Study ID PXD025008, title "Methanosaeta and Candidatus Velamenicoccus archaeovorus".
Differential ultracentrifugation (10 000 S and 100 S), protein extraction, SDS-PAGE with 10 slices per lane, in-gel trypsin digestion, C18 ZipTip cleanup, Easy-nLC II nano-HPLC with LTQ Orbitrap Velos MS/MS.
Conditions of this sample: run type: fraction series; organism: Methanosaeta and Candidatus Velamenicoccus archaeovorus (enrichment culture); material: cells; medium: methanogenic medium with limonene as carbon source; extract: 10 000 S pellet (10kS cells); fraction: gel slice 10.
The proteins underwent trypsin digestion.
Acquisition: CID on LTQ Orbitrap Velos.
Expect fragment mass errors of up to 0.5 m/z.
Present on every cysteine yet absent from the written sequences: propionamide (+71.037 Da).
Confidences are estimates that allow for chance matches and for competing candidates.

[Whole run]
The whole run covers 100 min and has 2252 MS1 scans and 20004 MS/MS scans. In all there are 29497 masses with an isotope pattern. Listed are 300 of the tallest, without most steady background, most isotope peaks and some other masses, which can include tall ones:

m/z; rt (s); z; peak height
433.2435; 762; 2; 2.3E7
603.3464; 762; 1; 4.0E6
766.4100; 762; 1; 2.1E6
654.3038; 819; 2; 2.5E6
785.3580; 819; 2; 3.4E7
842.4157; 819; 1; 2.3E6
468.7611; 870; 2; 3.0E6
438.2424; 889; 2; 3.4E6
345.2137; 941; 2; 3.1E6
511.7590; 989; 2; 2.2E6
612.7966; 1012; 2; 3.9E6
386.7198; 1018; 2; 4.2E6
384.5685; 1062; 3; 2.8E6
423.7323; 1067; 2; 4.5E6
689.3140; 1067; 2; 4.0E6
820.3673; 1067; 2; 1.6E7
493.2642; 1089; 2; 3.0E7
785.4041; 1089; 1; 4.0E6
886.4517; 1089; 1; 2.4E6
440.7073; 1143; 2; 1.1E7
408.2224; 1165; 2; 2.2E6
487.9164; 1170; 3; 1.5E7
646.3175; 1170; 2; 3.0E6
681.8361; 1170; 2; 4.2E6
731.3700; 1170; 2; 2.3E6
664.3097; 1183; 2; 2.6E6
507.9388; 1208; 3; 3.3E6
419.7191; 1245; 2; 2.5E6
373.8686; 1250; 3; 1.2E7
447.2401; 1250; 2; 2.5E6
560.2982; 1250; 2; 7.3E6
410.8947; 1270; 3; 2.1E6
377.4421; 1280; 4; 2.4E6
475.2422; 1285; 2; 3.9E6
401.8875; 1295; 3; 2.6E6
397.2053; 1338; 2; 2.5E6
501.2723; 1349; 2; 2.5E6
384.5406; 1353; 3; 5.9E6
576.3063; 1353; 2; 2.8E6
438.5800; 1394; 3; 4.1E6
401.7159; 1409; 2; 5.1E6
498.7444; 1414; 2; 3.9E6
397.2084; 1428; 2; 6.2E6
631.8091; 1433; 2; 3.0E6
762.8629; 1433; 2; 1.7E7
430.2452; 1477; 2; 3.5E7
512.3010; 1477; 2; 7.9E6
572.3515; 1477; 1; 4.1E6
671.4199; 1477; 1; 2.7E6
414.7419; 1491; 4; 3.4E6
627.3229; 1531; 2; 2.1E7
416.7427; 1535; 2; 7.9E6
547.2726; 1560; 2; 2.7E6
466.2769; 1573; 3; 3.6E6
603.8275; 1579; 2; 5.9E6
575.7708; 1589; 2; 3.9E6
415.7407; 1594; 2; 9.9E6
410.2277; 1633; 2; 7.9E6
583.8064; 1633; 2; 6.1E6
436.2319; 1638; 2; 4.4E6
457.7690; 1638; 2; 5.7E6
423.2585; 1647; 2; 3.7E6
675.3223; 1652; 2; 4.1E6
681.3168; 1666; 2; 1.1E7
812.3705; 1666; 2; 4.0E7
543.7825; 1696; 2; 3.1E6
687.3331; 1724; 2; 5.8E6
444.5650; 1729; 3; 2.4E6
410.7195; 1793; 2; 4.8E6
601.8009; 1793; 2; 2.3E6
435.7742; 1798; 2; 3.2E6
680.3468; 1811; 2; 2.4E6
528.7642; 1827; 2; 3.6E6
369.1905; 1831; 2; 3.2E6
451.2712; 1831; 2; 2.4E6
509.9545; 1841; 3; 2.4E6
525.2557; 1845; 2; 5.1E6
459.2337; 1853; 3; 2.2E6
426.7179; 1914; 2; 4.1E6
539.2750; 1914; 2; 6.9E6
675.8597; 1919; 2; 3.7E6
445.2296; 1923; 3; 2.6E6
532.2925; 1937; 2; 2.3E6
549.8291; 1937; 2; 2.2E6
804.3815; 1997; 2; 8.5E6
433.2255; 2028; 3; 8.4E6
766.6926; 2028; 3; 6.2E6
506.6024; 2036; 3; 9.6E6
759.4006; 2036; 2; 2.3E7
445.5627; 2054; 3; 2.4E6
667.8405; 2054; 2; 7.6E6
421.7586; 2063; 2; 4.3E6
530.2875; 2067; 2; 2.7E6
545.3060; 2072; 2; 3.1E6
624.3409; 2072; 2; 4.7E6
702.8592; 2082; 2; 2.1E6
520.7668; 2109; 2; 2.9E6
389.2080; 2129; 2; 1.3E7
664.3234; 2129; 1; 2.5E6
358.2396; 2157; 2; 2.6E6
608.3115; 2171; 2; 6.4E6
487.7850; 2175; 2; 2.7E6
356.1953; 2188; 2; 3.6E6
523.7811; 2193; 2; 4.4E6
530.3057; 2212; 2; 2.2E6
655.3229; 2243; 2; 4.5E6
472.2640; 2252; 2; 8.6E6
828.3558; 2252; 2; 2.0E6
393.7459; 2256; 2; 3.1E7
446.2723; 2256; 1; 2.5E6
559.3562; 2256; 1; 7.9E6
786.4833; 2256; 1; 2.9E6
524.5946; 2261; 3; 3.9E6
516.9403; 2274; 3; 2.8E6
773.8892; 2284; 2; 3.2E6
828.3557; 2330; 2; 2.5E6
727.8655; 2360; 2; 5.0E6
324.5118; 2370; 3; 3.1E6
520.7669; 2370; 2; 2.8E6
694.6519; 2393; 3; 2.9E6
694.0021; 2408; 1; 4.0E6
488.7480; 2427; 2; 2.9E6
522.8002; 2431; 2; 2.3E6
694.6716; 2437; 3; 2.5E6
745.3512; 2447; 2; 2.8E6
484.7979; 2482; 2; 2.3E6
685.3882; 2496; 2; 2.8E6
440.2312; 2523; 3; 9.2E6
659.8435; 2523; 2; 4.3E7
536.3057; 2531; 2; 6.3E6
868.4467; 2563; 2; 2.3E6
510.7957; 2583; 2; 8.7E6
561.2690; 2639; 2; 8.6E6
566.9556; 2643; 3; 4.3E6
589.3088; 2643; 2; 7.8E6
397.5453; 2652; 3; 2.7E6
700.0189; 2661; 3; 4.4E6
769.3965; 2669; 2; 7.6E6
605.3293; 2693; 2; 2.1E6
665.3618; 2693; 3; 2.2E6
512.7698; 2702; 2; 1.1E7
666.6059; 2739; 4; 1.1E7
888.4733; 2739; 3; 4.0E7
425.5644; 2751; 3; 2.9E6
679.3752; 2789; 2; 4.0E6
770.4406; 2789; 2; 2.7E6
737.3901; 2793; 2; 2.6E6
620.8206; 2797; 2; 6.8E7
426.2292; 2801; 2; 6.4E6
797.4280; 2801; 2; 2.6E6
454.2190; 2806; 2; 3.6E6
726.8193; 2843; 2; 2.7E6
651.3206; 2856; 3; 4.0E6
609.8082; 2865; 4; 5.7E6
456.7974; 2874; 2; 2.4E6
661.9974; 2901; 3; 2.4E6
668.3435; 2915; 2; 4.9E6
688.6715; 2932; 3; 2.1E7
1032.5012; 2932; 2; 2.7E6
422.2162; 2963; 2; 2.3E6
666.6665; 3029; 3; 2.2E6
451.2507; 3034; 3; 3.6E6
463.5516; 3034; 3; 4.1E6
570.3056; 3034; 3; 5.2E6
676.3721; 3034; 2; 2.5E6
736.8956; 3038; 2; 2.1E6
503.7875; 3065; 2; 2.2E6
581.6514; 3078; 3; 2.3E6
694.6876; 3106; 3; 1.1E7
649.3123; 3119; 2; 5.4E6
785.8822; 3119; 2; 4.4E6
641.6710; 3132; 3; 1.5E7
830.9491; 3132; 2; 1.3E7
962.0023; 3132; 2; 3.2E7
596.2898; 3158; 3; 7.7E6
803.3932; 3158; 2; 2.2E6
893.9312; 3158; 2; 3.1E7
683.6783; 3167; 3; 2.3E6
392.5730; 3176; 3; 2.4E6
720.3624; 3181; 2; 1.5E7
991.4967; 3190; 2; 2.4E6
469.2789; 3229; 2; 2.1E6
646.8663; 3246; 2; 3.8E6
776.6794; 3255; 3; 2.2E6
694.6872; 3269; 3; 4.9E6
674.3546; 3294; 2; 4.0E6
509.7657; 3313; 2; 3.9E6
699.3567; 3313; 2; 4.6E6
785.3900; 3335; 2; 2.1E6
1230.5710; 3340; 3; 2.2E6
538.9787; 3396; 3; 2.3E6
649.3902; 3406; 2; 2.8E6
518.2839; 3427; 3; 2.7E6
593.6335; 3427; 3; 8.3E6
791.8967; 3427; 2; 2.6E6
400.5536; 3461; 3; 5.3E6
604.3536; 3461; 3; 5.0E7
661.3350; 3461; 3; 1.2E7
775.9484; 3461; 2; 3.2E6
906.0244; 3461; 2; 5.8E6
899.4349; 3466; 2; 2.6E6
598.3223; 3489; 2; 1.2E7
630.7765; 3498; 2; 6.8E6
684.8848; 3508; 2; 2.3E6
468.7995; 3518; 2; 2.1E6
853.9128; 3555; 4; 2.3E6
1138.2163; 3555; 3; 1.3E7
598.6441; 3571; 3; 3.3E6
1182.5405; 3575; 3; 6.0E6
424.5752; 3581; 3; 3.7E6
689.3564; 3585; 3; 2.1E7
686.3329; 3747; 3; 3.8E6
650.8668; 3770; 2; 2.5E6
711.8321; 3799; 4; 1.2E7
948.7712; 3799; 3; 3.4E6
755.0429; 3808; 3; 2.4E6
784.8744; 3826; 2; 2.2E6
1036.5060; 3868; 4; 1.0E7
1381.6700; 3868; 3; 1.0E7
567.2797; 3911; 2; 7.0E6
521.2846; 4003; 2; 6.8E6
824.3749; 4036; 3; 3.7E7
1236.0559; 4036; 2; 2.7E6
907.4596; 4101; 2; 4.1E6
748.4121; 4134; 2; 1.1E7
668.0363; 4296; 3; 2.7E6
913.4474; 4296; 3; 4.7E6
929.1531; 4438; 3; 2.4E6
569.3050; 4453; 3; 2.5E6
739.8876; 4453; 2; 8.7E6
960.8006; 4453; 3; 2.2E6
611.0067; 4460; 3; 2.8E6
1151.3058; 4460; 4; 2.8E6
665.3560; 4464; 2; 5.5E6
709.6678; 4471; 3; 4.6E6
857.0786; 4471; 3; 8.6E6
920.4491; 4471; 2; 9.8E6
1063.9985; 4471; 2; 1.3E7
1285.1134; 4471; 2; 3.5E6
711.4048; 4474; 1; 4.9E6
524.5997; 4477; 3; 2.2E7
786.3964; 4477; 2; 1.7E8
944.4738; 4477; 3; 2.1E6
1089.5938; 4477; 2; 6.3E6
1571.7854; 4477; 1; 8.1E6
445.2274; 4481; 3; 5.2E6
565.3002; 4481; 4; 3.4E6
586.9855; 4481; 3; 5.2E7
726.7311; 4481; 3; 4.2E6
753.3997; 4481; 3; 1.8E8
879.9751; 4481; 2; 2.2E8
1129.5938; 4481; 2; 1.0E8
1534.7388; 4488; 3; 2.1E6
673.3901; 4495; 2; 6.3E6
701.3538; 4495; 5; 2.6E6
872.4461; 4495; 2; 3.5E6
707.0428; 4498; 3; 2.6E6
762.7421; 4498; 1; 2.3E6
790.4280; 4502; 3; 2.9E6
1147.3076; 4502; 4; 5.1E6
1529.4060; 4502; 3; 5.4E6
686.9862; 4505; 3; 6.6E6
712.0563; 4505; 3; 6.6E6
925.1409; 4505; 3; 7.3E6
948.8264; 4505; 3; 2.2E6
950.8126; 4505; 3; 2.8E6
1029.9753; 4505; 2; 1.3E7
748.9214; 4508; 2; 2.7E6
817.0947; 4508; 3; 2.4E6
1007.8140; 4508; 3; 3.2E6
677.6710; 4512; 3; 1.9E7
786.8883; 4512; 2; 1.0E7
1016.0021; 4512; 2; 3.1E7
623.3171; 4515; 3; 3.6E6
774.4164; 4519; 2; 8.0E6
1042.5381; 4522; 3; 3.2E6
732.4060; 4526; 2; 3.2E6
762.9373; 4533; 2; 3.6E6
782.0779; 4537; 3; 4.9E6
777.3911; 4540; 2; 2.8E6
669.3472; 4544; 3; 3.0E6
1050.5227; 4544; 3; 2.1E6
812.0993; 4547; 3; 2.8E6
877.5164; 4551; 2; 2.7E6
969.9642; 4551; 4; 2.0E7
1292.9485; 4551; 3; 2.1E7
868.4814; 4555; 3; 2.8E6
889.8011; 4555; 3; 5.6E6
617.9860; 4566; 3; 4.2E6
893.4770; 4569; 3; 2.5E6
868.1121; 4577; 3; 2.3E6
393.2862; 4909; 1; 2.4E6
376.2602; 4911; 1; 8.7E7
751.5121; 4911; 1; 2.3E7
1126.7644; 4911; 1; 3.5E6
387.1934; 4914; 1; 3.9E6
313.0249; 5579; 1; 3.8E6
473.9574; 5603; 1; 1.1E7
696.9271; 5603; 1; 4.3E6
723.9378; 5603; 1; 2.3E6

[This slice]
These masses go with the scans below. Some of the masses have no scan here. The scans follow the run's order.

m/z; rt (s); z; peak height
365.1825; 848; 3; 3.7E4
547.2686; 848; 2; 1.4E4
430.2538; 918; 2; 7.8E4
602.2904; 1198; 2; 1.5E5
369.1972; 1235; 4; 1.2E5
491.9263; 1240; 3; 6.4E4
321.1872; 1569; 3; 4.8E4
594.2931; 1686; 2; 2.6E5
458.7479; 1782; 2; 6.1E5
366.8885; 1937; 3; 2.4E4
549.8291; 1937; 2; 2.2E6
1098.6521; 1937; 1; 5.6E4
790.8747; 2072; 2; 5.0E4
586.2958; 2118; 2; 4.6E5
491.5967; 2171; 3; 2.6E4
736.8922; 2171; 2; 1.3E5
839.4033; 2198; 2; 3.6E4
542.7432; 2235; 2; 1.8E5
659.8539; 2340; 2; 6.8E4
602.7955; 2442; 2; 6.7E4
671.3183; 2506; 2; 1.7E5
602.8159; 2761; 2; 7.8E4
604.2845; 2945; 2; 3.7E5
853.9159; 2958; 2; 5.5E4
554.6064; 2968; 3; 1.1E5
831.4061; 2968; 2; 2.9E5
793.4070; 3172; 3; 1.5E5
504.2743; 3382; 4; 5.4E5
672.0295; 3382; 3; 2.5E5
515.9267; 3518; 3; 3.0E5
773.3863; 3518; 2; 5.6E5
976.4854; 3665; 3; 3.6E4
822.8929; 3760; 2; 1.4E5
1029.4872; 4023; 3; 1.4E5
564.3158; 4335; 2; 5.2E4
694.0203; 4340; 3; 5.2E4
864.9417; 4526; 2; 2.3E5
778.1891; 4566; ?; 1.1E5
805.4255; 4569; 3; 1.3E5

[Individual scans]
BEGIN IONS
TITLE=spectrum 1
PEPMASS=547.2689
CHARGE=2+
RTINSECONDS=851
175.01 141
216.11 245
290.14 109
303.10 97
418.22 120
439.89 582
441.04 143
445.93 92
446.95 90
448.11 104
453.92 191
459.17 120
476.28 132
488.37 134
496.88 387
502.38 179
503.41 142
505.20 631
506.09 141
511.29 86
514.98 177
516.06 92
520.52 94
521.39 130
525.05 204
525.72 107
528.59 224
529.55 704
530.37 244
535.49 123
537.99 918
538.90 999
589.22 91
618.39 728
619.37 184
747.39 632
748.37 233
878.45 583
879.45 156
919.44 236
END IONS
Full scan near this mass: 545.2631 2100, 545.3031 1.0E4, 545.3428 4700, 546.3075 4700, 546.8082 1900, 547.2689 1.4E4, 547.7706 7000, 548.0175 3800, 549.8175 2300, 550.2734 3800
Identified fragments: 175.01: y1 +R | 290.14: y2 +D | 418.22: y3 +K | 505.20: y4 +S | 618.39: y5 +L | 747.39: y6 +E | 878.45: y7 +M | 439.89: y7^2+ | 496.88: y8^2+ +N | 216.11: b2 +TN | 476.28: b4 +ME | 589.22: b5 +L | 919.44: b8 +SKD | 459.17: b4-NH3 | 537.99: precursor-H2O^2+ | 506.09: y4 M+1 | 619.37: y5 M+1 | 748.37: y6 M+1 | 879.45: y7 M+1
Possible identities: {"TNMELSKDR": "99%"}

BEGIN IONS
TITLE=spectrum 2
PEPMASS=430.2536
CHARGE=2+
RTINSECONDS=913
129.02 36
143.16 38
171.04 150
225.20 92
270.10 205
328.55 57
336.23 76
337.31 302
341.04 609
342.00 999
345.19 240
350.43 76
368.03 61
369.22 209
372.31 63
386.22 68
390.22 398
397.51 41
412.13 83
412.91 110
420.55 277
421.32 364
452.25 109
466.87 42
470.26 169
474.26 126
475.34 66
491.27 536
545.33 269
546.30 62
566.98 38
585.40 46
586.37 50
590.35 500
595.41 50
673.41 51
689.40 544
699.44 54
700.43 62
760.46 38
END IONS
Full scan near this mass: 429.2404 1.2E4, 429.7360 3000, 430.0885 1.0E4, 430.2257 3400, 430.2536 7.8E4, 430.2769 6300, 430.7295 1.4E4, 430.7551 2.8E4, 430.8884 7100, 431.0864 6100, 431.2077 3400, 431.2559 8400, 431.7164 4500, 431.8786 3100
Identified fragments: 390.22: y4 | 491.27: y5 +T | 590.35: y6 +V | 689.40: y7 +V | 345.19: y7^2+ | 760.46: y8 +A | 171.04: b2 +VA | 270.10: b3 +V | 369.22: b4 +V | 470.26: b5 +T | 474.26: y5-NH3 | 336.23: y7-H2O^2+ | 452.25: b5-H2O | 143.16: a2 | 421.32: precursor-H2O^2+
Possible identities: {"VAVVTGASR": "99%"}

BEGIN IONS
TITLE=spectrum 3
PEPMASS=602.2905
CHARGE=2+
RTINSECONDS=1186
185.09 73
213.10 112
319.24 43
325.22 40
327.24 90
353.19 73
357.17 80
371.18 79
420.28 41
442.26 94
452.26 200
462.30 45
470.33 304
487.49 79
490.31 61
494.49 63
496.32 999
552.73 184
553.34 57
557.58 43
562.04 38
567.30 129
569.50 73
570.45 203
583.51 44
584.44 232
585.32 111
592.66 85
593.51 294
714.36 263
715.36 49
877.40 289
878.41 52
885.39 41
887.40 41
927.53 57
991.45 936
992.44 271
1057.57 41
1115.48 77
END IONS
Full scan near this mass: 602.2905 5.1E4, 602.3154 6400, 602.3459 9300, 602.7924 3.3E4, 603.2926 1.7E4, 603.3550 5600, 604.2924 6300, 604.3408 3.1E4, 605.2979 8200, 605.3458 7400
Identified fragments: 319.24: y3 +TAK | 420.28: y4 +T | 567.30: y5 +M[Oxidation] | 714.36: y6 +M[Oxidation] | 877.40: y7 +Y | 991.45: y8 +N | 496.32: y8^2+ | 552.73: y9^2+ +I | 213.10: b2 +VI | 327.24: b3 +N | 490.31: b4 +Y | 885.39: b7 +M[Oxidation]M[Oxidation]T | 1057.57: b9 +TA | 185.09: a2 | 462.30: a4 | 593.51: precursor-H2O^2+ | 715.36: y6 M+1 | 878.41: y7 M+1 | 992.44: y8 M+1
Possible identities: {"VINYM[Oxidation]M[Oxidation]TTAK": "99%"}

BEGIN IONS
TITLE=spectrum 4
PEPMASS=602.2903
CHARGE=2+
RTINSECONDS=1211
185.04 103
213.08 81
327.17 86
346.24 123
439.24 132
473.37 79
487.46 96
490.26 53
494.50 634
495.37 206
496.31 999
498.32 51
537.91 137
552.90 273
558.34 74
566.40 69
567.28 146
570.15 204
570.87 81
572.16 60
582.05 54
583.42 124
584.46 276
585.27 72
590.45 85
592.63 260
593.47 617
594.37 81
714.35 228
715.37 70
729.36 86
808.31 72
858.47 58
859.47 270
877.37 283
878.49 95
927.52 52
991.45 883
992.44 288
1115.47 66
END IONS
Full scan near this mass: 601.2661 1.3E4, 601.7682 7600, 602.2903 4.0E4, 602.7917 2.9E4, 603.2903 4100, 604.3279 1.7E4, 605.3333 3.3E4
Same precursor as scan 3 and at about the same time. Recurring here: scan 3's b3, b4, y5, y6, y7, y8, y8^2+ and y9^2+.
Identified fragments: 567.28: y5 | 714.35: y6 +M[Oxidation] | 877.37: y7 +Y | 439.24: y7^2+ | 991.45: y8 +N | 496.31: y8^2+ | 552.90: y9^2+ +I | 213.08: b2 +VI | 327.17: b3 +N | 490.26: b4 +Y | 473.37: b4-NH3 | 185.04: a2 | 593.47: precursor-H2O^2+ | 715.37: y6 M+1 | 878.49: y7 M+1 | 992.44: y8 M+1
Possible identities: {"VINYM[Oxidation]M[Oxidation]TTAK": "99%"}

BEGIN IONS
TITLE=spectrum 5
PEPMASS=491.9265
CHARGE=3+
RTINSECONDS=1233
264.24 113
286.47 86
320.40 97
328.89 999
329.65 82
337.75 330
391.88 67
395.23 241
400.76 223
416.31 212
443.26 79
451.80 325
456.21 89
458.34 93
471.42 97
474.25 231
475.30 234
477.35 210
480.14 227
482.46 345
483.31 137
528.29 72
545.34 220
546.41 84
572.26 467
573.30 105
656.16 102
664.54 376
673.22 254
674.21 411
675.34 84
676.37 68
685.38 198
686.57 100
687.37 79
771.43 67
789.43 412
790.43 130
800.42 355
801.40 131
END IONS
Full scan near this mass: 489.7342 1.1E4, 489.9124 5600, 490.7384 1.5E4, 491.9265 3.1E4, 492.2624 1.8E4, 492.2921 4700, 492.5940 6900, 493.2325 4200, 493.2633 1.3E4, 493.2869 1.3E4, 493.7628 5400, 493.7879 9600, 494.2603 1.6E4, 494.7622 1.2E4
Identified fragments: 416.31: y3 +LRK | 545.34: y4 +E | 674.21: y5 +E | 337.75: y5^2+ | 789.43: y6 +D | 395.23: y6^2+ | 451.80: y7^2+ +I | 443.26: b4 | 572.26: b5 +E | 685.38: b6 +I | 800.42: b7 +D | 400.76: b7^2+ | 664.54: b11^2+ | 528.29: y4-NH3 | 771.43: y6-H2O | 391.88: b7-H2O^2+ | 456.21: b8-H2O^2+ | 546.41: y4 M+1 | 573.30: b5 M+1 | 675.34: y5 M+1 | 686.57: b6 M+1 | 790.43: y6 M+1 | 801.40: b7 M+1
Possible identities: {"TGRQEIDEELRK": "99%"}

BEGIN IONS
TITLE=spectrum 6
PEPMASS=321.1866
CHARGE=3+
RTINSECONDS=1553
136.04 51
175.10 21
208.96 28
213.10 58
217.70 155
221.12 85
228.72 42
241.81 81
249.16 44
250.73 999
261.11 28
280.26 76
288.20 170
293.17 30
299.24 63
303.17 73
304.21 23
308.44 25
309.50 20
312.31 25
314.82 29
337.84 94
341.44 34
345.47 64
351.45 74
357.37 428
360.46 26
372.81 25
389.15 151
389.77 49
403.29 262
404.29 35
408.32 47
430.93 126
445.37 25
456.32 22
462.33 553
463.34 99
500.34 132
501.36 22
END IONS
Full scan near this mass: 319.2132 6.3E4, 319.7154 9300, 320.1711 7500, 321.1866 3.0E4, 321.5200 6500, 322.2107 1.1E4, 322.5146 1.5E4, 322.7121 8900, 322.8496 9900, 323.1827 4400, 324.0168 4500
Identified fragments: 175.10: y1 +R | 288.20: y2 +I | 403.29: y3 +D | 500.34: y4 +P | 250.73: y4^2+ | 299.24: b3 +KIG | 462.33: b4 +Y | 280.26: b5^2+ +P | 337.84: b6^2+ +D | 241.81: y4-H2O^2+ | 136.04: immonium Y | 404.29: y3 M+1 | 463.34: b4 M+1 | 501.36: y4 M+1
Possible identities: {"KIGYPDIR": "99%"}

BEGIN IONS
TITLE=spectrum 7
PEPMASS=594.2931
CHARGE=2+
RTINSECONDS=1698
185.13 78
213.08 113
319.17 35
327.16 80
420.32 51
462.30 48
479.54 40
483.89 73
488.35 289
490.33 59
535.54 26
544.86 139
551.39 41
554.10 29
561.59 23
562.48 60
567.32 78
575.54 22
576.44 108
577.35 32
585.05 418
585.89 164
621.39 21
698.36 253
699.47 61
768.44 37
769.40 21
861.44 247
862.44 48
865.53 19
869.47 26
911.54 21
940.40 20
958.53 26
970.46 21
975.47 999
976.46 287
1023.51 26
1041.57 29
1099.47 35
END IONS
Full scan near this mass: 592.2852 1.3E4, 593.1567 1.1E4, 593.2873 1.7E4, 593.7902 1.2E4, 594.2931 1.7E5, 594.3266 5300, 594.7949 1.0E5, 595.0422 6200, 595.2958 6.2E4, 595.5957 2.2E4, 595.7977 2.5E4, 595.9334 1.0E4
Compared with scan 4, the neutral mass is about 15.99 Da lighter. Shared peaks include scan 4's b2, b3, b4 and y5. Shifted by that mass, divided by the ion's charge: scan 4's y6 to 698.36, y7 to 861.44, y8 to 975.47, y8^2+ to 488.35, y9^2+ to 544.86.
Identified fragments: 319.17: y3 +TAK | 420.32: y4 +T | 567.32: y5 +M[Oxidation] | 698.36: y6 +M | 861.44: y7 +Y | 975.47: y8 +N | 488.35: y8^2+ | 544.86: y9^2+ +I | 213.08: b2 +VI | 327.16: b3 +N | 490.33: b4 +Y | 621.39: b5 +M | 768.44: b6 +M[Oxidation] | 869.47: b7 +T | 970.46: b8 +T | 1041.57: b9 +A | 958.53: y8-NH3 | 1023.51: b9-H2O | 185.13: a2 | 462.30: a4 | 585.05: precursor-H2O^2+ | 699.47: y6 M+1 | 769.40: b6 M+1 | 862.44: y7 M+1 | 976.46: y8 M+1
Possible identities: {"VINYMM[Oxidation]TTAK": "90%", "VINYM[Oxidation]MTTAK": "10%"}
The peaks do not settle the modification site.

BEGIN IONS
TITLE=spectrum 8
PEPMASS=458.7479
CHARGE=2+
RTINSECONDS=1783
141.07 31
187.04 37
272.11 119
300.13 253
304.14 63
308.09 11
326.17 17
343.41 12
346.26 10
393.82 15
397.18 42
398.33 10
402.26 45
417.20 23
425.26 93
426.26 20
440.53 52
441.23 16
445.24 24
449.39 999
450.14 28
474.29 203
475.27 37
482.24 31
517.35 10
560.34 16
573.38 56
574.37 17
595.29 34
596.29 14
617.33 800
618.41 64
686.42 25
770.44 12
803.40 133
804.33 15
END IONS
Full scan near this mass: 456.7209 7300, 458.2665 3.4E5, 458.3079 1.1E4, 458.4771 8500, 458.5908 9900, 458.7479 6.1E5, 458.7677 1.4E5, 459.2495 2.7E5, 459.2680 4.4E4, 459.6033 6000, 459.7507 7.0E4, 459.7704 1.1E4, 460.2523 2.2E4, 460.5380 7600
Identified fragments: 445.24: y4 | 617.33: y6 +GD | 803.40: y7 +W | 402.26: y7^2+ | 300.13: b2 +IW | 272.11: a2 | 449.39: precursor-H2O^2+ | 618.41: y6 M+1 | 804.33: y7 M+1
Possible identities: {"IWGDVAQK": "95%"}

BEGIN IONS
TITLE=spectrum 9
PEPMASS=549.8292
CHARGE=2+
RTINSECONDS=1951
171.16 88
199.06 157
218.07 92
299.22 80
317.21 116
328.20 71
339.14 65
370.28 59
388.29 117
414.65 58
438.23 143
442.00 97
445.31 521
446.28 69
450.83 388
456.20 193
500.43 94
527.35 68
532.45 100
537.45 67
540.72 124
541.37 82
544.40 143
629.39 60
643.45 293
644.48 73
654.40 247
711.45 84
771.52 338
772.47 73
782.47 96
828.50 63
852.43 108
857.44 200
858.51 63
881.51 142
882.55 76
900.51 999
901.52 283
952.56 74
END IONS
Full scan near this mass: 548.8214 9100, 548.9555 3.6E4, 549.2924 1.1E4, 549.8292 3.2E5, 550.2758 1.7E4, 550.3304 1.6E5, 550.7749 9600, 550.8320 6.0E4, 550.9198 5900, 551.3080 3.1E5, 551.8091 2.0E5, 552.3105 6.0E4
Identified fragments: 218.07: y2 +AK | 317.21: y3 +V | 388.29: y4 +A | 445.31: y5 +G | 544.40: y6 +V | 643.45: y7 +V | 771.52: y8 +Q | 900.51: y9 +E | 450.83: y9^2+ | 500.43: y10^2+ +V | 199.06: b2 +VV | 328.20: b3 +E | 456.20: b4 +Q | 654.40: b6 +VV | 711.45: b7 +G | 782.47: b8 +A | 881.51: b9 +V | 952.56: b10 +A | 299.22: y3-H2O | 370.28: y4-H2O | 442.00: y9-H2O^2+ | 438.23: b4-H2O | 537.45: b5-H2O | 171.16: a2 | 540.72: precursor-H2O^2+ | 446.28: y5 M+1 | 644.48: y7 M+1 | 772.47: y8 M+1 | 901.52: y9 M+1
Possible identities: {"VVEQVVGAVAK": "99%"}

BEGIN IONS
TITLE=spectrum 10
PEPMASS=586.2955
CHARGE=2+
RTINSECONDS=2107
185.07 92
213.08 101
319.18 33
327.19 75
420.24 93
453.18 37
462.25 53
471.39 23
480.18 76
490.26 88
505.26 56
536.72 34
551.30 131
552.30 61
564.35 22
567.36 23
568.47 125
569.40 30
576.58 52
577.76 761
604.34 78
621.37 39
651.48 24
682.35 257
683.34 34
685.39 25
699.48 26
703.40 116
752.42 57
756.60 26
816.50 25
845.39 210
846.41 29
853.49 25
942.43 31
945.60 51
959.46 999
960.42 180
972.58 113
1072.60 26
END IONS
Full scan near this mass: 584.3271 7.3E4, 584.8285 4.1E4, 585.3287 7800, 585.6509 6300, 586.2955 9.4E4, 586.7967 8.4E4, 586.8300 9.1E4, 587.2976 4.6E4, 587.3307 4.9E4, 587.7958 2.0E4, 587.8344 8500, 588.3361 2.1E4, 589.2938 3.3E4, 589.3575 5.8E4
Relative to scan 7, the neutral mass is about 16.00 Da lighter. Recurring here: that scan's b2, b3, b4, b5, y3 and y4. Moved by the same mass: scan 7's b6 to 752.42, b7 to 853.49, y5 to 551.30, y6 to 682.35, y7 to 845.39.
Identified fragments: 319.18: y3 +TAK | 420.24: y4 +T | 551.30: y5 +M | 682.35: y6 +M | 845.39: y7 +Y | 959.46: y8 +N | 480.18: y8^2+ | 1072.60: y9 +I | 536.72: y9^2+ | 213.08: b2 +VI | 327.19: b3 +N | 490.26: b4 +Y | 621.37: b5 +M | 752.42: b6 +M | 853.49: b7 +T | 942.43: y8-NH3 | 604.34: b5-NH3 | 185.07: a2 | 462.25: a4 | 577.76: precursor-H2O^2+ | 552.30: y5 M+1 | 683.34: y6 M+1 | 846.41: y7 M+1 | 960.42: y8 M+1
Possible identities: {"VINYMMTTAK": "99%"}

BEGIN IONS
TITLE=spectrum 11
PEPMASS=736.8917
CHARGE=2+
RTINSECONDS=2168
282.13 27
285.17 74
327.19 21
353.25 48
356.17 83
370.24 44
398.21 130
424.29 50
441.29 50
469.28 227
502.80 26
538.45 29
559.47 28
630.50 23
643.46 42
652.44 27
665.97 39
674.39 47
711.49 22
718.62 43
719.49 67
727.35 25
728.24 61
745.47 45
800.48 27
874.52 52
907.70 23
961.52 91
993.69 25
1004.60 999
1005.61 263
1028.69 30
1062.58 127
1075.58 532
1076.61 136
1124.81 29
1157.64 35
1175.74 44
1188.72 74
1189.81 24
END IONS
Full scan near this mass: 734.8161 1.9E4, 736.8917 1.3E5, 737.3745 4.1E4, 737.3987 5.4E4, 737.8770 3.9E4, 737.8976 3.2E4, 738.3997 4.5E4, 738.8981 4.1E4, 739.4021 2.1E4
Identified fragments: 1004.60: y9 | 502.80: y9^2+ | 1075.58: y10 +A | 1188.72: y11 +I | 630.50: y12^2+ +A | 665.97: y13^2+ +A | 285.17: b4 | 398.21: b5 +I | 469.28: b6 +A | 993.69: b11 | 370.24: a5 | 441.29: a6 | 1005.61: y9 M+1 | 1076.61: y10 M+1 | 1189.81: y11 M+1
Possible identities: {"AAAAIAPGEQIMTTK": "99%"}

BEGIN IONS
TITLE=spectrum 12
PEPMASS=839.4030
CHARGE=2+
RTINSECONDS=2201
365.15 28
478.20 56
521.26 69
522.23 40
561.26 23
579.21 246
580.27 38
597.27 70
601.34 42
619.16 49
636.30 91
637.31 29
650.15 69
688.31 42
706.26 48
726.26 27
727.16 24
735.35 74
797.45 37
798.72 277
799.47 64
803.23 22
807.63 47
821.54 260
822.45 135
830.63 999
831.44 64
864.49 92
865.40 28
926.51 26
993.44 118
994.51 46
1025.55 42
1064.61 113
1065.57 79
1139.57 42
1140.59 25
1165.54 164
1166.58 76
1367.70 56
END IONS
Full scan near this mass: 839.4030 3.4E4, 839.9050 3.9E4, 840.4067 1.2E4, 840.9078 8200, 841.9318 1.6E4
Identified fragments: 521.26: y4 | 636.30: y5 +D | 735.35: y6 +V | 864.49: y7 +E | 993.44: y8 +E | 1064.61: y9 +A | 1165.54: y10 +T | 597.27: b6-NH3 | 797.45: b8-NH3 | 926.51: b9-NH3 | 1025.55: b10-NH3 | 1139.57: b11-H2O | 1367.70: b13-NH3 | 830.63: precursor-H2O^2+ | 637.31: y5 M+1 | 865.40: y7 M+1 | 994.51: y8 M+1 | 1065.57: y9 M+1 | 1166.58: y10 M+1
Possible identities: {"QPSSLTAEEVDNIM[Oxidation]K": "99%"}

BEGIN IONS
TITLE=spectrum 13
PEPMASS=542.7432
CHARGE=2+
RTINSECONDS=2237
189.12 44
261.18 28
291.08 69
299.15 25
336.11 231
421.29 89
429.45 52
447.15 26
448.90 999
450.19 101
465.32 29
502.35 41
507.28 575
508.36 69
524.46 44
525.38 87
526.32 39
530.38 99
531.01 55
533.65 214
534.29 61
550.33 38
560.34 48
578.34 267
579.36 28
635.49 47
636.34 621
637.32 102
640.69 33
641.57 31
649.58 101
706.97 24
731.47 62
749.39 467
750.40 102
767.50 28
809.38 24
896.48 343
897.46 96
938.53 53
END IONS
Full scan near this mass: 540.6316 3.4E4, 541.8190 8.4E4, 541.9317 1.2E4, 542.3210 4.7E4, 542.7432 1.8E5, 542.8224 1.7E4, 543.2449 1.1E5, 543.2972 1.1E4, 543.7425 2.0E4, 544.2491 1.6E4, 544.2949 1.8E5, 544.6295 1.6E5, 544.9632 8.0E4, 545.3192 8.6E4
Identified fragments: 450.19: y3 +CEK | 507.28: y4 +G | 636.34: y5 +E | 749.39: y6 +L | 896.48: y7 +F | 448.90: y7^2+ | 189.12: b2 +GM | 336.11: b3 +F | 578.34: b5 +LE | 809.38: b7 +GC | 938.53: b8 +E | 731.47: y6-H2O | 560.34: b5-H2O | 421.29: a4 | 550.33: a5 | 533.65: precursor-H2O^2+ | 508.36: y4 M+1 | 579.36: b5 M+1 | 637.32: y5 M+1 | 750.40: y6 M+1 | 897.46: y7 M+1
Possible identities: {"GMFLEGCEK": "99%"}

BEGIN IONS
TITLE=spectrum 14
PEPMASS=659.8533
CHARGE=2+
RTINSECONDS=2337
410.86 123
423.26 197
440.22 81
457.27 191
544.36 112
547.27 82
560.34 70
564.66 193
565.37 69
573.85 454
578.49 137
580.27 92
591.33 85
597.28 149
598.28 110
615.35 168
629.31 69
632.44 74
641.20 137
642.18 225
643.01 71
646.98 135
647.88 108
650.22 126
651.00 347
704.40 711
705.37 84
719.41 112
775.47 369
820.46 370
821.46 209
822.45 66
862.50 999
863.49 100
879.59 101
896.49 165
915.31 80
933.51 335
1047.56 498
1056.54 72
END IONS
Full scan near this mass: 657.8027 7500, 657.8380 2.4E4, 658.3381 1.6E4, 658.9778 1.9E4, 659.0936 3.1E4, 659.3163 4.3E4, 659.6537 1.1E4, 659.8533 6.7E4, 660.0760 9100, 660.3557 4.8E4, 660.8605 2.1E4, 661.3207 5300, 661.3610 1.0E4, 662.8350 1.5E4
Identified fragments: 423.26: y3 +FEK | 704.40: y6 +PAI | 775.47: y7 +A | 862.50: y8 +S | 933.51: y9 +A | 1047.56: y10 +N | 573.85: y11^2+ +V | 457.27: b5 | 544.36: b6 +S | 615.35: b7 +A | 896.49: b10 +PAI | 440.22: b5-NH3 | 597.28: b7-H2O | 651.00: precursor-H2O^2+ | 705.37: y6 M+1 | 863.49: y8 M+1
Possible identities: {"TAVNASAPAIFEK": "99%"}

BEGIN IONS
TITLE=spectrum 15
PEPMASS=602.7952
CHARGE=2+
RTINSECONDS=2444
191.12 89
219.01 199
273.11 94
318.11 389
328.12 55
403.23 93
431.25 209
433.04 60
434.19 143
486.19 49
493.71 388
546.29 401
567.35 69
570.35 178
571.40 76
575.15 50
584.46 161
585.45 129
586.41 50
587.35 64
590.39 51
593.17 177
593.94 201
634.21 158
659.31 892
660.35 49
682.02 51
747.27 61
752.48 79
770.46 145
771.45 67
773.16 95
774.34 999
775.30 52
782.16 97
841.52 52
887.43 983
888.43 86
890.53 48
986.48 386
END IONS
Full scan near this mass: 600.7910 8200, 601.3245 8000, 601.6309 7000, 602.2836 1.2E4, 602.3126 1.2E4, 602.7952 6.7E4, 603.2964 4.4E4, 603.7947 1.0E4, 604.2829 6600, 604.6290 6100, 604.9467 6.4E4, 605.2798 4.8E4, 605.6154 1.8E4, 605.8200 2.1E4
Identified fragments: 659.31: y7 | 774.34: y8 +D | 887.43: y9 +I | 986.48: y10 +V | 493.71: y10^2+ | 567.35: y11^2+ +F | 219.01: b2 +AF | 318.11: b3 +V | 431.25: b4 +I | 546.29: b5 +D | 191.12: a2 | 403.23: a4 | 593.94: precursor-H2O^2+ | 660.35: y7 M+1 | 775.30: y8 M+1 | 888.43: y9 M+1
Possible identities: {"AFVIDPGDDAGK": "90%"}

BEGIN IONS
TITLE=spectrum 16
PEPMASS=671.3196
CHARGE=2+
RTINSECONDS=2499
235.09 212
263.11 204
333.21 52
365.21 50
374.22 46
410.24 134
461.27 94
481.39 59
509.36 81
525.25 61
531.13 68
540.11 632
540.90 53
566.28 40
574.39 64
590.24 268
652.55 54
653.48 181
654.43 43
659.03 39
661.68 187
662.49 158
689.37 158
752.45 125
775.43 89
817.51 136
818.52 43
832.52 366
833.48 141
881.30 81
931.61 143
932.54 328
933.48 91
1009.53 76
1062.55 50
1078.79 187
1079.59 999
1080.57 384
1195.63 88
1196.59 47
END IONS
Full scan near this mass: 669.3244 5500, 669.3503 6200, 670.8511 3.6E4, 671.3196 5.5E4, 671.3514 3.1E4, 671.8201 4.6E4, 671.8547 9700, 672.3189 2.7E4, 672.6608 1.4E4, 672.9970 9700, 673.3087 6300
Identified fragments: 333.21: y3 +ADK | 461.27: y4 +Q | 689.37: y6 +VE | 817.51: y7 +Q | 932.54: y8 +D | 1079.59: y9 +F | 540.11: y9^2+ | 263.11: b2 +YV | 410.24: b3 +F | 525.25: b4 +D | 653.48: b5 +Q | 752.45: b6 +V | 1009.53: b8 +EQ | 1195.63: b10 +AD | 235.09: a2 | 590.24: y5 or y10^2+ | 654.43: b5 M+1 | 818.52: y7 M+1 | 933.48: y8 M+1 | 1196.59: b10 M+1
Possible identities: {"YVFDQVEQADK": "99%"}

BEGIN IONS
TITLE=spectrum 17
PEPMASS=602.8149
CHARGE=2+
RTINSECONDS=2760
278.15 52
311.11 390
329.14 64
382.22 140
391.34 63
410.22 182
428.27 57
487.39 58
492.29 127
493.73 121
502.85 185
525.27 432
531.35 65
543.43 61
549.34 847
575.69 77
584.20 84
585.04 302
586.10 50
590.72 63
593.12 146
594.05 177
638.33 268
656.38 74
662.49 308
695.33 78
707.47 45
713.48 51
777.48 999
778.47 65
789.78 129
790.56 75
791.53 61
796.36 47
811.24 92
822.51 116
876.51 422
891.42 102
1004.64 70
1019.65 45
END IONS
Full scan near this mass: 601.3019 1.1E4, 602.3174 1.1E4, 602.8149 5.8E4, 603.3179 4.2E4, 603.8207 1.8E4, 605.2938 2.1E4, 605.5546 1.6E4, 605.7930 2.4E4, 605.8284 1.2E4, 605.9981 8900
Identified fragments: 278.15: y2 +MK | 391.34: y3 +I | 492.29: y4 +T | 549.34: y5 +G | 662.49: y6 +I | 777.48: y7 +D | 876.51: y8 +V | 1004.64: y9 +Q | 502.85: y9^2+ | 329.14: b3 +EAQ | 428.27: b4 +V | 543.43: b5 +D | 656.38: b6 +I | 713.48: b7 +G | 531.35: y5-H2O | 311.11: b3-H2O | 410.22: b4-H2O | 525.27: b5-H2O | 638.33: b6-H2O | 695.33: b7-H2O | 796.36: b8-H2O | 594.05: precursor-H2O^2+ | 778.47: y7 M+1
Possible identities: {"EAQVDIGTIMK": "99%"}

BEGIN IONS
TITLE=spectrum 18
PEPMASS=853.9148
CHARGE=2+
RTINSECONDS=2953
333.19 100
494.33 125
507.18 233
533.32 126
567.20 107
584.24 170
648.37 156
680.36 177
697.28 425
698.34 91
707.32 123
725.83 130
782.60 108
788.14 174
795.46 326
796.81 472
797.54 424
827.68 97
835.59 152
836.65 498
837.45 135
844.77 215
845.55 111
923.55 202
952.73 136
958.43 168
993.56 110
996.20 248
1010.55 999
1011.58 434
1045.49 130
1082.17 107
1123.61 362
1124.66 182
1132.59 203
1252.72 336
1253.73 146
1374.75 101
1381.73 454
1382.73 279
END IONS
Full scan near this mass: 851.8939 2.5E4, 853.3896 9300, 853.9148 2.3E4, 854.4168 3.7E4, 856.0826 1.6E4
Identified fragments: 333.19: y3 +SVK | 533.32: y5 +SI | 648.37: y6 +D | 795.46: y7 +F | 923.55: y8 +Q | 1010.55: y9 +S | 1123.61: y10 +I | 1252.72: y11 +E | 1381.73: y12 +E | 796.81: y14^2+ +PN | 584.24: b5 | 697.28: b6 +I | 1374.75: b12 | 993.56: y9-NH3 | 788.14: y14-H2O^2+ | 567.20: b5-NH3 | 680.36: b6-NH3 | 844.77: precursor-H2O^2+ | 698.34: b6 M+1 | 1011.58: y9 M+1 | 1124.66: y10 M+1 | 1253.73: y11 M+1 | 1382.73: y12 M+1
Possible identities: {"NPNEEISQFDSISVK": "99%"}

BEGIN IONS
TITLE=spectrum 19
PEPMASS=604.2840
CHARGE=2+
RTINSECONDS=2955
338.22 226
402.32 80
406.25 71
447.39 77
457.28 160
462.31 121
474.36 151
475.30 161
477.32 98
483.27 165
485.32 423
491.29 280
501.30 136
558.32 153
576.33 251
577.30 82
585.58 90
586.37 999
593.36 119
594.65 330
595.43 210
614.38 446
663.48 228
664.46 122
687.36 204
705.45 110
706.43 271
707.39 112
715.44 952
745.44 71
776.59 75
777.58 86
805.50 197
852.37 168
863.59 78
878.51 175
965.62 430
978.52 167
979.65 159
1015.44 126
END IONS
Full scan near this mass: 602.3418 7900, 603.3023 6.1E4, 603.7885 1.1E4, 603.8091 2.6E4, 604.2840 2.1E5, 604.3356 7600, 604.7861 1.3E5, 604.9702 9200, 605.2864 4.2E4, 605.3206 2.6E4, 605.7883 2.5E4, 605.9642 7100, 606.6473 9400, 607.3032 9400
Identified fragments: 338.22: y2 +YR | 485.32: y3 +F | 614.38: y4 +E | 715.44: y5 +T | 878.51: y6 +Y | 965.62: y7 +S | 483.27: y7^2+ | 475.30: b4-H2O | 576.33: b5-H2O | 705.45: b6-H2O | 852.37: b7-H2O | 1015.44: b8-H2O | 577.30: b5-H2O M+1
Possible identities: {"ELSYTEFYR": "99%"}

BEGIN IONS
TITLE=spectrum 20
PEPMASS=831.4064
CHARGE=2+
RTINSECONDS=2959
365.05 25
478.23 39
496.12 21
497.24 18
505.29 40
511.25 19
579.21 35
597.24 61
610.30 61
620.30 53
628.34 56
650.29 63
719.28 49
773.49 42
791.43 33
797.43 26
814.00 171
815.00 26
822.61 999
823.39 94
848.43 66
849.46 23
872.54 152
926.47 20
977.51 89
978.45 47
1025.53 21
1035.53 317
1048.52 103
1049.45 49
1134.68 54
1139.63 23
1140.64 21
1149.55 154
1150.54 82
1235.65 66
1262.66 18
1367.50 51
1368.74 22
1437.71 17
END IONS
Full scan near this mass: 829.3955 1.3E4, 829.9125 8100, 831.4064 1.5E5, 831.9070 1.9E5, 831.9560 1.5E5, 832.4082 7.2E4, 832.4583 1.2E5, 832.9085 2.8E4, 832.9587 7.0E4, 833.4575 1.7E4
Compared with scan 12, this peptide measures about 15.99 Da lighter. Shifted by that mass: that scan's y4 to 505.29, y5 to 620.30, y7 to 848.43, y8 to 977.51, y9 to 1048.52.
Identified fragments: 505.29: y4 | 620.30: y5 +D | 848.43: y7 +EV | 977.51: y8 +E | 1048.52: y9 +A | 1149.55: y10 +T | 1262.66: y11 +L | 496.12: b5-NH3 | 597.24: b6-NH3 | 797.43: b8-NH3 | 926.47: b9-NH3 | 1025.53: b10-NH3 | 1139.63: b11-H2O | 822.61: precursor-H2O^2+ | 849.46: y7 M+1 | 978.45: y8 M+1 | 1049.45: y9 M+1 | 1150.54: y10 M+1
Possible identities: {"QPSSLTAEEVDNIMK": "99%"}

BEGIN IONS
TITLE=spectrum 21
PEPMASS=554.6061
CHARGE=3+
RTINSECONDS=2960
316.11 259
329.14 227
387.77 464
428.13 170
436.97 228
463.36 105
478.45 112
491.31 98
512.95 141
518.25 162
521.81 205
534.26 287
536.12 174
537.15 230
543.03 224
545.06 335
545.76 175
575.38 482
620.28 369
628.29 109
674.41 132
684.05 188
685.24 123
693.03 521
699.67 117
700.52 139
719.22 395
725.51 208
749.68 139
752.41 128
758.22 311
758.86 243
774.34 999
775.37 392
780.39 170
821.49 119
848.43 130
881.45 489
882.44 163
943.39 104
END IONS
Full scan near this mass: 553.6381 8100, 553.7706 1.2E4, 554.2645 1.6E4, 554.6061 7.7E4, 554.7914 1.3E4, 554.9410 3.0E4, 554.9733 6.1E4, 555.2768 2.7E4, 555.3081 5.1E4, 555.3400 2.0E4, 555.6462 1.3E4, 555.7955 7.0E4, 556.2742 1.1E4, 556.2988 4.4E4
Identified fragments: 620.28: y5 | 848.43: y7 +EV | 575.38: y10^2+ +TAE | 943.39: b9 | 521.81: b10^2+ +V | 693.03: b13^2+ +DNI | 758.22: b14^2+ +M | 463.36: b9-H2O^2+ | 684.05: b13-H2O^2+ | 719.22: y6 or y13^2+
Possible identities: {"QPSSLTAEEVDNIMK": "90%"}

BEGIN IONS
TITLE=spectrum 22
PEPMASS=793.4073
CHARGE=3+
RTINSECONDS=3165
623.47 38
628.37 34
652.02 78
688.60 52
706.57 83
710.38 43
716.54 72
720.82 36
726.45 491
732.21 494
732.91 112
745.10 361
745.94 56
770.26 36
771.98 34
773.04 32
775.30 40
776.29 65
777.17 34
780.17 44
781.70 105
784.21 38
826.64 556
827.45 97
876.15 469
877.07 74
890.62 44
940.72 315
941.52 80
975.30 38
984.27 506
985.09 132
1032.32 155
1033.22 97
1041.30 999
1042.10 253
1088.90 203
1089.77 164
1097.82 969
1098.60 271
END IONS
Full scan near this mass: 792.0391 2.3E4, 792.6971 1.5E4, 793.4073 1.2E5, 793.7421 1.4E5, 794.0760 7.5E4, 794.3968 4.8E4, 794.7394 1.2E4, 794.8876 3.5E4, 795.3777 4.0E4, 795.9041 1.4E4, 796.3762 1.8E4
Identified fragments: 623.47: y11^2+ | 652.02: y12^2+ +G | 716.54: y13^2+ +E | 745.10: y14^2+ +G | 826.64: y15^2+ +Y | 876.15: y16^2+ +V | 940.72: y17^2+ +E | 984.27: y18^2+ +S | 1041.30: y19^2+ +N | 1097.82: y20^2+ +I | 732.21: y20^3+ | 628.37: b6 | 890.62: b8 +VY | 710.38: b7-NH3
Possible identities: {"AIINSEVYGEGDIVKDTEAQVK": "90%"}

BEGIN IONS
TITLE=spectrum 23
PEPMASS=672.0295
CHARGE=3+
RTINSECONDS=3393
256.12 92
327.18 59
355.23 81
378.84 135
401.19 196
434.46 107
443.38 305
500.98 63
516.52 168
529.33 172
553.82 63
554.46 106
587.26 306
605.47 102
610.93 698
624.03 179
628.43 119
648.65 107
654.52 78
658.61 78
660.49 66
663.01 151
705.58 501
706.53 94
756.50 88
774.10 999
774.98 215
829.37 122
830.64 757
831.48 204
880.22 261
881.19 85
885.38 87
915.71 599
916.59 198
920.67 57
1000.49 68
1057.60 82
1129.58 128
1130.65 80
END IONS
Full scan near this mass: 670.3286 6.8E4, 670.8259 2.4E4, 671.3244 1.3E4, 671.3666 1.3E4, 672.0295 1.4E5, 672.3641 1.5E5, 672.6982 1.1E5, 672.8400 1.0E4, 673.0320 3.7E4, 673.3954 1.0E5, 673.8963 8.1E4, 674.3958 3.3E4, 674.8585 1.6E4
Identified fragments: 401.19: y3 +PER | 529.33: y4 +K | 628.43: y5 +V | 756.50: y7 +GA | 378.84: y7^2+ | 885.38: y8 +E | 443.38: y8^2+ | 1000.49: y9 +D | 500.98: y9^2+ | 624.03: y11^2+ +FV | 705.58: y12^2+ +Y | 774.10: y13^2+ +H | 516.52: y13^3+ | 830.64: y14^2+ +L | 880.22: y15^2+ +V | 587.26: y15^3+ | 915.71: y16^2+ +A | 610.93: y16^3+ | 648.65: y17^3+ +L | 256.12: b3 +ALA | 355.23: b4 +V | 605.47: b6 +LH | 1129.58: b10 | 658.61: b12^2+ +EG | 920.67: b17^2+ | 327.18: a4 | 1130.65: b10 M+1
Possible identities: {"ALAVLHYFVDEGAVKPER": "99%"}

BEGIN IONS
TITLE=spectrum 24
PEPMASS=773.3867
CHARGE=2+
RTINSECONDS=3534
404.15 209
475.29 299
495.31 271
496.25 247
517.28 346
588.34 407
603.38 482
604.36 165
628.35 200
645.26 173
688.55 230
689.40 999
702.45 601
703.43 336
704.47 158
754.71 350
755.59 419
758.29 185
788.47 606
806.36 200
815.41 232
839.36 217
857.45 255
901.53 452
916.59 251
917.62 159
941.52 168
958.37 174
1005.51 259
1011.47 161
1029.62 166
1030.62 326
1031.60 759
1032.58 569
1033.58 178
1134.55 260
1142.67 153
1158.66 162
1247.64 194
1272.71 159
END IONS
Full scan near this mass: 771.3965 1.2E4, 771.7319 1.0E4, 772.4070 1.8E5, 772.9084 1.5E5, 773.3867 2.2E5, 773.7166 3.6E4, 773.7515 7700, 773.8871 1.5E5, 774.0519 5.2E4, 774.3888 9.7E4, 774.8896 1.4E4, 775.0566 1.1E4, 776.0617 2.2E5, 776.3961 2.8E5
Identified fragments: 404.15: y3 +NDR | 517.28: y4 +L | 588.34: y5 +A | 689.40: y6 +T | 788.47: y7 +V | 901.53: y8 +L | 1030.62: y9 +E | 1158.66: y10 +Q | 1272.71: y11 +N | 645.26: b5 | 758.29: b6 +L | 857.45: b7 +V | 958.37: b8 +T | 1029.62: b9 +A | 1142.67: b10 +L | 628.35: b5-NH3 | 839.36: b7-H2O | 941.52: b8-NH3 | 1011.47: b9-H2O
Possible identities: {"SWNQELVTALNDR": "99%"}

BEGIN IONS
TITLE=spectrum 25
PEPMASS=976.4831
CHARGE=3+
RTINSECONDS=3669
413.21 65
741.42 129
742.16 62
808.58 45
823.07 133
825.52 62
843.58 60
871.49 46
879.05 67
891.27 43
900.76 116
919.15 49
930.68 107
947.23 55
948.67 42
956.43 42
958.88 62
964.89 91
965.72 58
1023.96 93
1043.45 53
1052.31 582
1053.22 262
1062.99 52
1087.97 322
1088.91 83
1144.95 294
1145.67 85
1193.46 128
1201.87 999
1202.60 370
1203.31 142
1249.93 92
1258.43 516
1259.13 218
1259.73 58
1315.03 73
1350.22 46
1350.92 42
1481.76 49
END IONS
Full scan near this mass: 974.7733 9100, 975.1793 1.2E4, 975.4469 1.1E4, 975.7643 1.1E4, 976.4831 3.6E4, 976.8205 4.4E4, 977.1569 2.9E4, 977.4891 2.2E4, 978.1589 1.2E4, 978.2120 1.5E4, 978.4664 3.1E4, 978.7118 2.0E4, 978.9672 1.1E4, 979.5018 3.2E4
Identified fragments: 843.58: y7 | 1481.76: y12 | 741.42: y12^2+ | 823.07: y13^2+ +Y | 930.68: y15^2+ +SQ | 1023.96: y17^2+ +VS | 1052.31: y18^2+ +G | 1087.97: y19^2+ +A | 1144.95: y20^2+ +N | 1201.87: y21^2+ +N | 1258.43: y22^2+ +I | 1315.03: y23^2+ +L | 1350.22: y24^2+ +A | 900.76: y24^3+ | 413.21: b4 | 964.89: y16-H2O^2+ | 1249.93: y22-NH3^2+
Possible identities: {"IDALINNAGVSSQYPFHEQPLEDIEK": "90%"}

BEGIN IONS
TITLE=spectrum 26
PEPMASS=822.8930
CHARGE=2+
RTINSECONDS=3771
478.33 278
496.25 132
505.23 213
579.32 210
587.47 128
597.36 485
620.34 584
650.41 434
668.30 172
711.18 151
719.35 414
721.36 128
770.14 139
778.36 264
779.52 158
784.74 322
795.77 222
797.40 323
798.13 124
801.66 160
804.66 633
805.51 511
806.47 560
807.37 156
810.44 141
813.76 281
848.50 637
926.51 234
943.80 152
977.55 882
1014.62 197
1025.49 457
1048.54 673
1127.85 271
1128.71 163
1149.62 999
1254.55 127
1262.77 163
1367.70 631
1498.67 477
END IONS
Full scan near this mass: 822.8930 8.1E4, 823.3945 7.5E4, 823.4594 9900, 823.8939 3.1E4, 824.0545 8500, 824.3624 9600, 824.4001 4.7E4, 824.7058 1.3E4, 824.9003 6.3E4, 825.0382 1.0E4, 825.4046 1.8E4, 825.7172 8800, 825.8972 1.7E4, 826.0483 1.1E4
Against scan 21, this peptide measures about 17.03 Da lighter. The peaks in common include that scan's y5 and y7. Shifted by that mass: that scan's b9 to 926.51.
Identified fragments: 505.23: y4 | 620.34: y5 +D | 719.35: y6 +V | 848.50: y7 +E | 977.55: y8 +E | 1048.54: y9 +A | 1149.62: y10 +T | 1262.77: y11 +L | 496.25: b5 | 597.36: b6 +T | 668.30: b7 +A | 797.40: b8 +E | 926.51: b9 +E | 1025.49: b10 +V | 1254.55: b12 +DN | 1367.70: b13 +I | 1498.67: b14 +M | 478.33: b5-H2O | 579.32: b6-H2O | 650.41: b7-H2O | 813.76: precursor-H2O^2+
Possible identities: {"[Gln->pyro-Glu]-QPSSLTAEEVDNIMK": "99%"}

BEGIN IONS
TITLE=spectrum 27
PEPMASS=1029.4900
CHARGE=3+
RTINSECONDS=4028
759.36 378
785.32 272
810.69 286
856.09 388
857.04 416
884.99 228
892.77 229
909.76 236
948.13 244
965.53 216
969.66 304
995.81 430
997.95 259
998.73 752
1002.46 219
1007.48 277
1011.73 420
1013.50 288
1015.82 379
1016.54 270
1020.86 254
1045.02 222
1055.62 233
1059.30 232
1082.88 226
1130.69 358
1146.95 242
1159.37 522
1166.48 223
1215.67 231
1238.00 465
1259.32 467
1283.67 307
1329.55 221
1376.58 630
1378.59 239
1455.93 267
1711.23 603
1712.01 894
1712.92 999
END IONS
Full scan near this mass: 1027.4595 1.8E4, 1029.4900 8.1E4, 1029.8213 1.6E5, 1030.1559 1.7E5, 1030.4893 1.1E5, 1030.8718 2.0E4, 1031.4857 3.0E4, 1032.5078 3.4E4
Identified fragments: no assignments
Possible identities: no confident match

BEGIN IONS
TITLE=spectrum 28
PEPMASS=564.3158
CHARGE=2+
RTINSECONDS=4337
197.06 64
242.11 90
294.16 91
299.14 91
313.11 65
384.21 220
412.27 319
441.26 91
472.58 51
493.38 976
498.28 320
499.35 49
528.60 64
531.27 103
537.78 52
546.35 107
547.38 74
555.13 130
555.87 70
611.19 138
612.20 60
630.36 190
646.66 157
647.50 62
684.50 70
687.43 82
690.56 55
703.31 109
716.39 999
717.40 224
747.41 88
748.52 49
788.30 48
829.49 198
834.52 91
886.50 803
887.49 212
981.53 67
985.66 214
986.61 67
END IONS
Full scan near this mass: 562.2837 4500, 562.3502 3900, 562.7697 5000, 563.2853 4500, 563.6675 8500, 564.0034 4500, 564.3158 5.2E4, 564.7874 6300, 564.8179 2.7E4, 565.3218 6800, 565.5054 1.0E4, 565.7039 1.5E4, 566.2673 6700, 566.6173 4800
Identified fragments: 294.16: y2 +FK | 441.26: y3 +F | 498.28: y4 +G | 716.39: y6 +FA | 829.49: y7 +I | 886.50: y8 +G | 985.66: y9 +V | 493.38: y9^2+ | 242.11: b3 +AAV | 299.14: b4 +G | 412.27: b5 +I | 630.36: b7 +FA | 687.43: b8 +G | 834.52: b9 +F | 981.53: b10 +F | 555.13: precursor-H2O^2+ | 499.35: y4 M+1 | 717.40: y6 M+1 | 887.49: y8 M+1 | 986.61: y9 M+1
Possible identities: {"AAVGIFAGFFK": "99%"}

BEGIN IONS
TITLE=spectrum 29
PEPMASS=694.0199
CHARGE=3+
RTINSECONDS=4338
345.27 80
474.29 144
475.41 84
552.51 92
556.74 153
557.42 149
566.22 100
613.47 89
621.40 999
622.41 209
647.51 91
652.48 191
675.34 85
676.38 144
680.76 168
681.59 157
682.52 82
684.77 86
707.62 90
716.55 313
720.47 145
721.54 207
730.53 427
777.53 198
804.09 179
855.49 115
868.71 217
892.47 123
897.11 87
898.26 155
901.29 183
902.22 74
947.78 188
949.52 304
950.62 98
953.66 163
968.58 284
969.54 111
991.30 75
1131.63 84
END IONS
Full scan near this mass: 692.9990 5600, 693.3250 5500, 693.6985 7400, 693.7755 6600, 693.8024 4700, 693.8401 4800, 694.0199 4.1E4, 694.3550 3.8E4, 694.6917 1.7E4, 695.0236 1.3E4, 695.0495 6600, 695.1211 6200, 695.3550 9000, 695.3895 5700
Identified fragments: 345.27: y3 +GIR | 474.29: y4 +E | 621.40: y5 +F | 720.47: y6 +V | 777.53: y7 +G | 892.47: y8 +D | 949.52: y9 +G | 556.74: y10^2+ +Y | 613.47: y11^2+ +L | 898.26: y16^2+ | 947.78: y17^2+ +V | 991.30: y18^2+ +S | 855.49: b8 | 968.58: b9 +L | 1131.63: b10 +Y | 566.22: b10^2+ | 652.48: b12^2+ +GD | 680.76: b13^2+ +G | 730.53: b14^2+ +V | 804.09: b15^2+ +F | 868.71: b16^2+ +E | 897.11: b17^2+ +G | 953.66: b18^2+ +I | 721.54: b14-H2O^2+ | 622.41: y5 M+1 | 950.62: y9 M+1 | 969.54: b9 M+1
Possible identities: {"VSVFDHGLLYGDGVFEGIR": "99%"}

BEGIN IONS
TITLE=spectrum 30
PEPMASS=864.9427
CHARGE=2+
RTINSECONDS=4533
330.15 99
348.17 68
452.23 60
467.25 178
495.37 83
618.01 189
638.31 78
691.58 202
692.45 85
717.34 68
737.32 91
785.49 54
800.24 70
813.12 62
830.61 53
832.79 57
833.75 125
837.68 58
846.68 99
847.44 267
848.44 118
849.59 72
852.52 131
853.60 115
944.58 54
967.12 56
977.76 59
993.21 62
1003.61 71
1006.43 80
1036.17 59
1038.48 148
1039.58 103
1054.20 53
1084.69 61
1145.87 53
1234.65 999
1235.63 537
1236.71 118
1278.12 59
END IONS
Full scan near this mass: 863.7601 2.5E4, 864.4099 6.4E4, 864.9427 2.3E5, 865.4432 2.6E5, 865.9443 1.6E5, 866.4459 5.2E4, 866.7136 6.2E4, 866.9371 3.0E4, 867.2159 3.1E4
Identified fragments: 452.23: y4 | 638.31: y6 +SV | 737.32: y7 +V | 852.52: y8 +D | 1038.48: y9 +W | 1234.65: y11 +PV | 618.01: y11^2+ | 348.17: b3 +FSL | 495.37: b4 +F | 330.15: b3-H2O | 467.25: a4 | 691.58: b6 or y12^2+ | 1039.58: y9 M+1 | 1235.63: y11 M+1
Possible identities: {"FSLFPVWDVSVGGYR": "99%"}

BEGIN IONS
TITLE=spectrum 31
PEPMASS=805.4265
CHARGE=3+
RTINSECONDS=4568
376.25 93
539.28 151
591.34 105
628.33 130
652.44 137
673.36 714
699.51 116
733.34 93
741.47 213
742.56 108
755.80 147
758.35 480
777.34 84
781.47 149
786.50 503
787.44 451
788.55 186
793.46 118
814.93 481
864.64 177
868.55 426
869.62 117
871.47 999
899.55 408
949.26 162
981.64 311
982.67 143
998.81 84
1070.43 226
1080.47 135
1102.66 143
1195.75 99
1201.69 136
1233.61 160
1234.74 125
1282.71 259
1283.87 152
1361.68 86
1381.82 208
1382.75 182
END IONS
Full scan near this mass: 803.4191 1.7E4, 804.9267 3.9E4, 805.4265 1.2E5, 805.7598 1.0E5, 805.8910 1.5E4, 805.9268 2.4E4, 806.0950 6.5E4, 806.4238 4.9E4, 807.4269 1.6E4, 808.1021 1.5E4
Identified fragments: 673.36: y7 | 786.50: y8 +L | 899.55: y9 +L | 998.81: y10 +V | 1102.66: b10 | 1201.69: b11 +V | 758.35: b14^2+ +SQV | 814.93: b15^2+ +L | 871.47: b16^2+ +L | 981.64: y10-NH3 | 1195.75: y12-H2O | 982.67: y10-NH3 M+1
Possible identities: {"TQLAESLEMVVSQVLLPSAEGGR": "90%"}

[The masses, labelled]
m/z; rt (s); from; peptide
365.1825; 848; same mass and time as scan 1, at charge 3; TNMELSKDR
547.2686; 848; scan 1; TNMELSKDR
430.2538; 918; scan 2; VAVVTGASR
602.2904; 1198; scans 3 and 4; VINYM[Oxidation]M[Oxidation]TTAK
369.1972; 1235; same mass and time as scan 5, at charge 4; TGRQEIDEELRK
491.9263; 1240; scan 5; TGRQEIDEELRK
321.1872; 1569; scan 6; KIGYPDIR
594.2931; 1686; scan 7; VINYMM[Oxidation]TTAK (site uncertain)
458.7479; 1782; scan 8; IWGDVAQK
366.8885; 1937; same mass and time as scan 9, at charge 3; VVEQVVGAVAK
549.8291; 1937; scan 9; VVEQVVGAVAK
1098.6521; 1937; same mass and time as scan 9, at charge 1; VVEQVVGAVAK
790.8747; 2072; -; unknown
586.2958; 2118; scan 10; VINYMMTTAK
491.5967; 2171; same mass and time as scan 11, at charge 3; AAAAIAPGEQIMTTK
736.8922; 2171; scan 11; AAAAIAPGEQIMTTK
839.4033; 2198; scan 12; QPSSLTAEEVDNIM[Oxidation]K
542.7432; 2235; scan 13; GMFLEGCEK
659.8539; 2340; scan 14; TAVNASAPAIFEK
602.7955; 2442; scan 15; AFVIDPGDDAGK
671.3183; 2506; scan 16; YVFDQVEQADK
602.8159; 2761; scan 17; EAQVDIGTIMK
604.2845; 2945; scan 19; ELSYTEFYR
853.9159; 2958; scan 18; NPNEEISQFDSISVK
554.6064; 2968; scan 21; QPSSLTAEEVDNIMK
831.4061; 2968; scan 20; QPSSLTAEEVDNIMK
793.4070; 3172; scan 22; AIINSEVYGEGDIVKDTEAQVK
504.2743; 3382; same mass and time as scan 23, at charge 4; ALAVLHYFVDEGAVKPER
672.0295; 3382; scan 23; ALAVLHYFVDEGAVKPER
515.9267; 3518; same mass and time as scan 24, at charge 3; SWNQELVTALNDR
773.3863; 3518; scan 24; SWNQELVTALNDR
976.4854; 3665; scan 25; IDALINNAGVSSQYPFHEQPLEDIEK
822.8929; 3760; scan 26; [Gln->pyro-Glu]-QPSSLTAEEVDNIMK
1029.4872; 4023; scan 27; unknown
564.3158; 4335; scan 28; AAVGIFAGFFK
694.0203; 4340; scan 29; VSVFDHGLLYGDGVFEGIR
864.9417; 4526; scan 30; FSLFPVWDVSVGGYR
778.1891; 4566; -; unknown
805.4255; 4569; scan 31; TQLAESLEMVVSQVLLPSAEGGR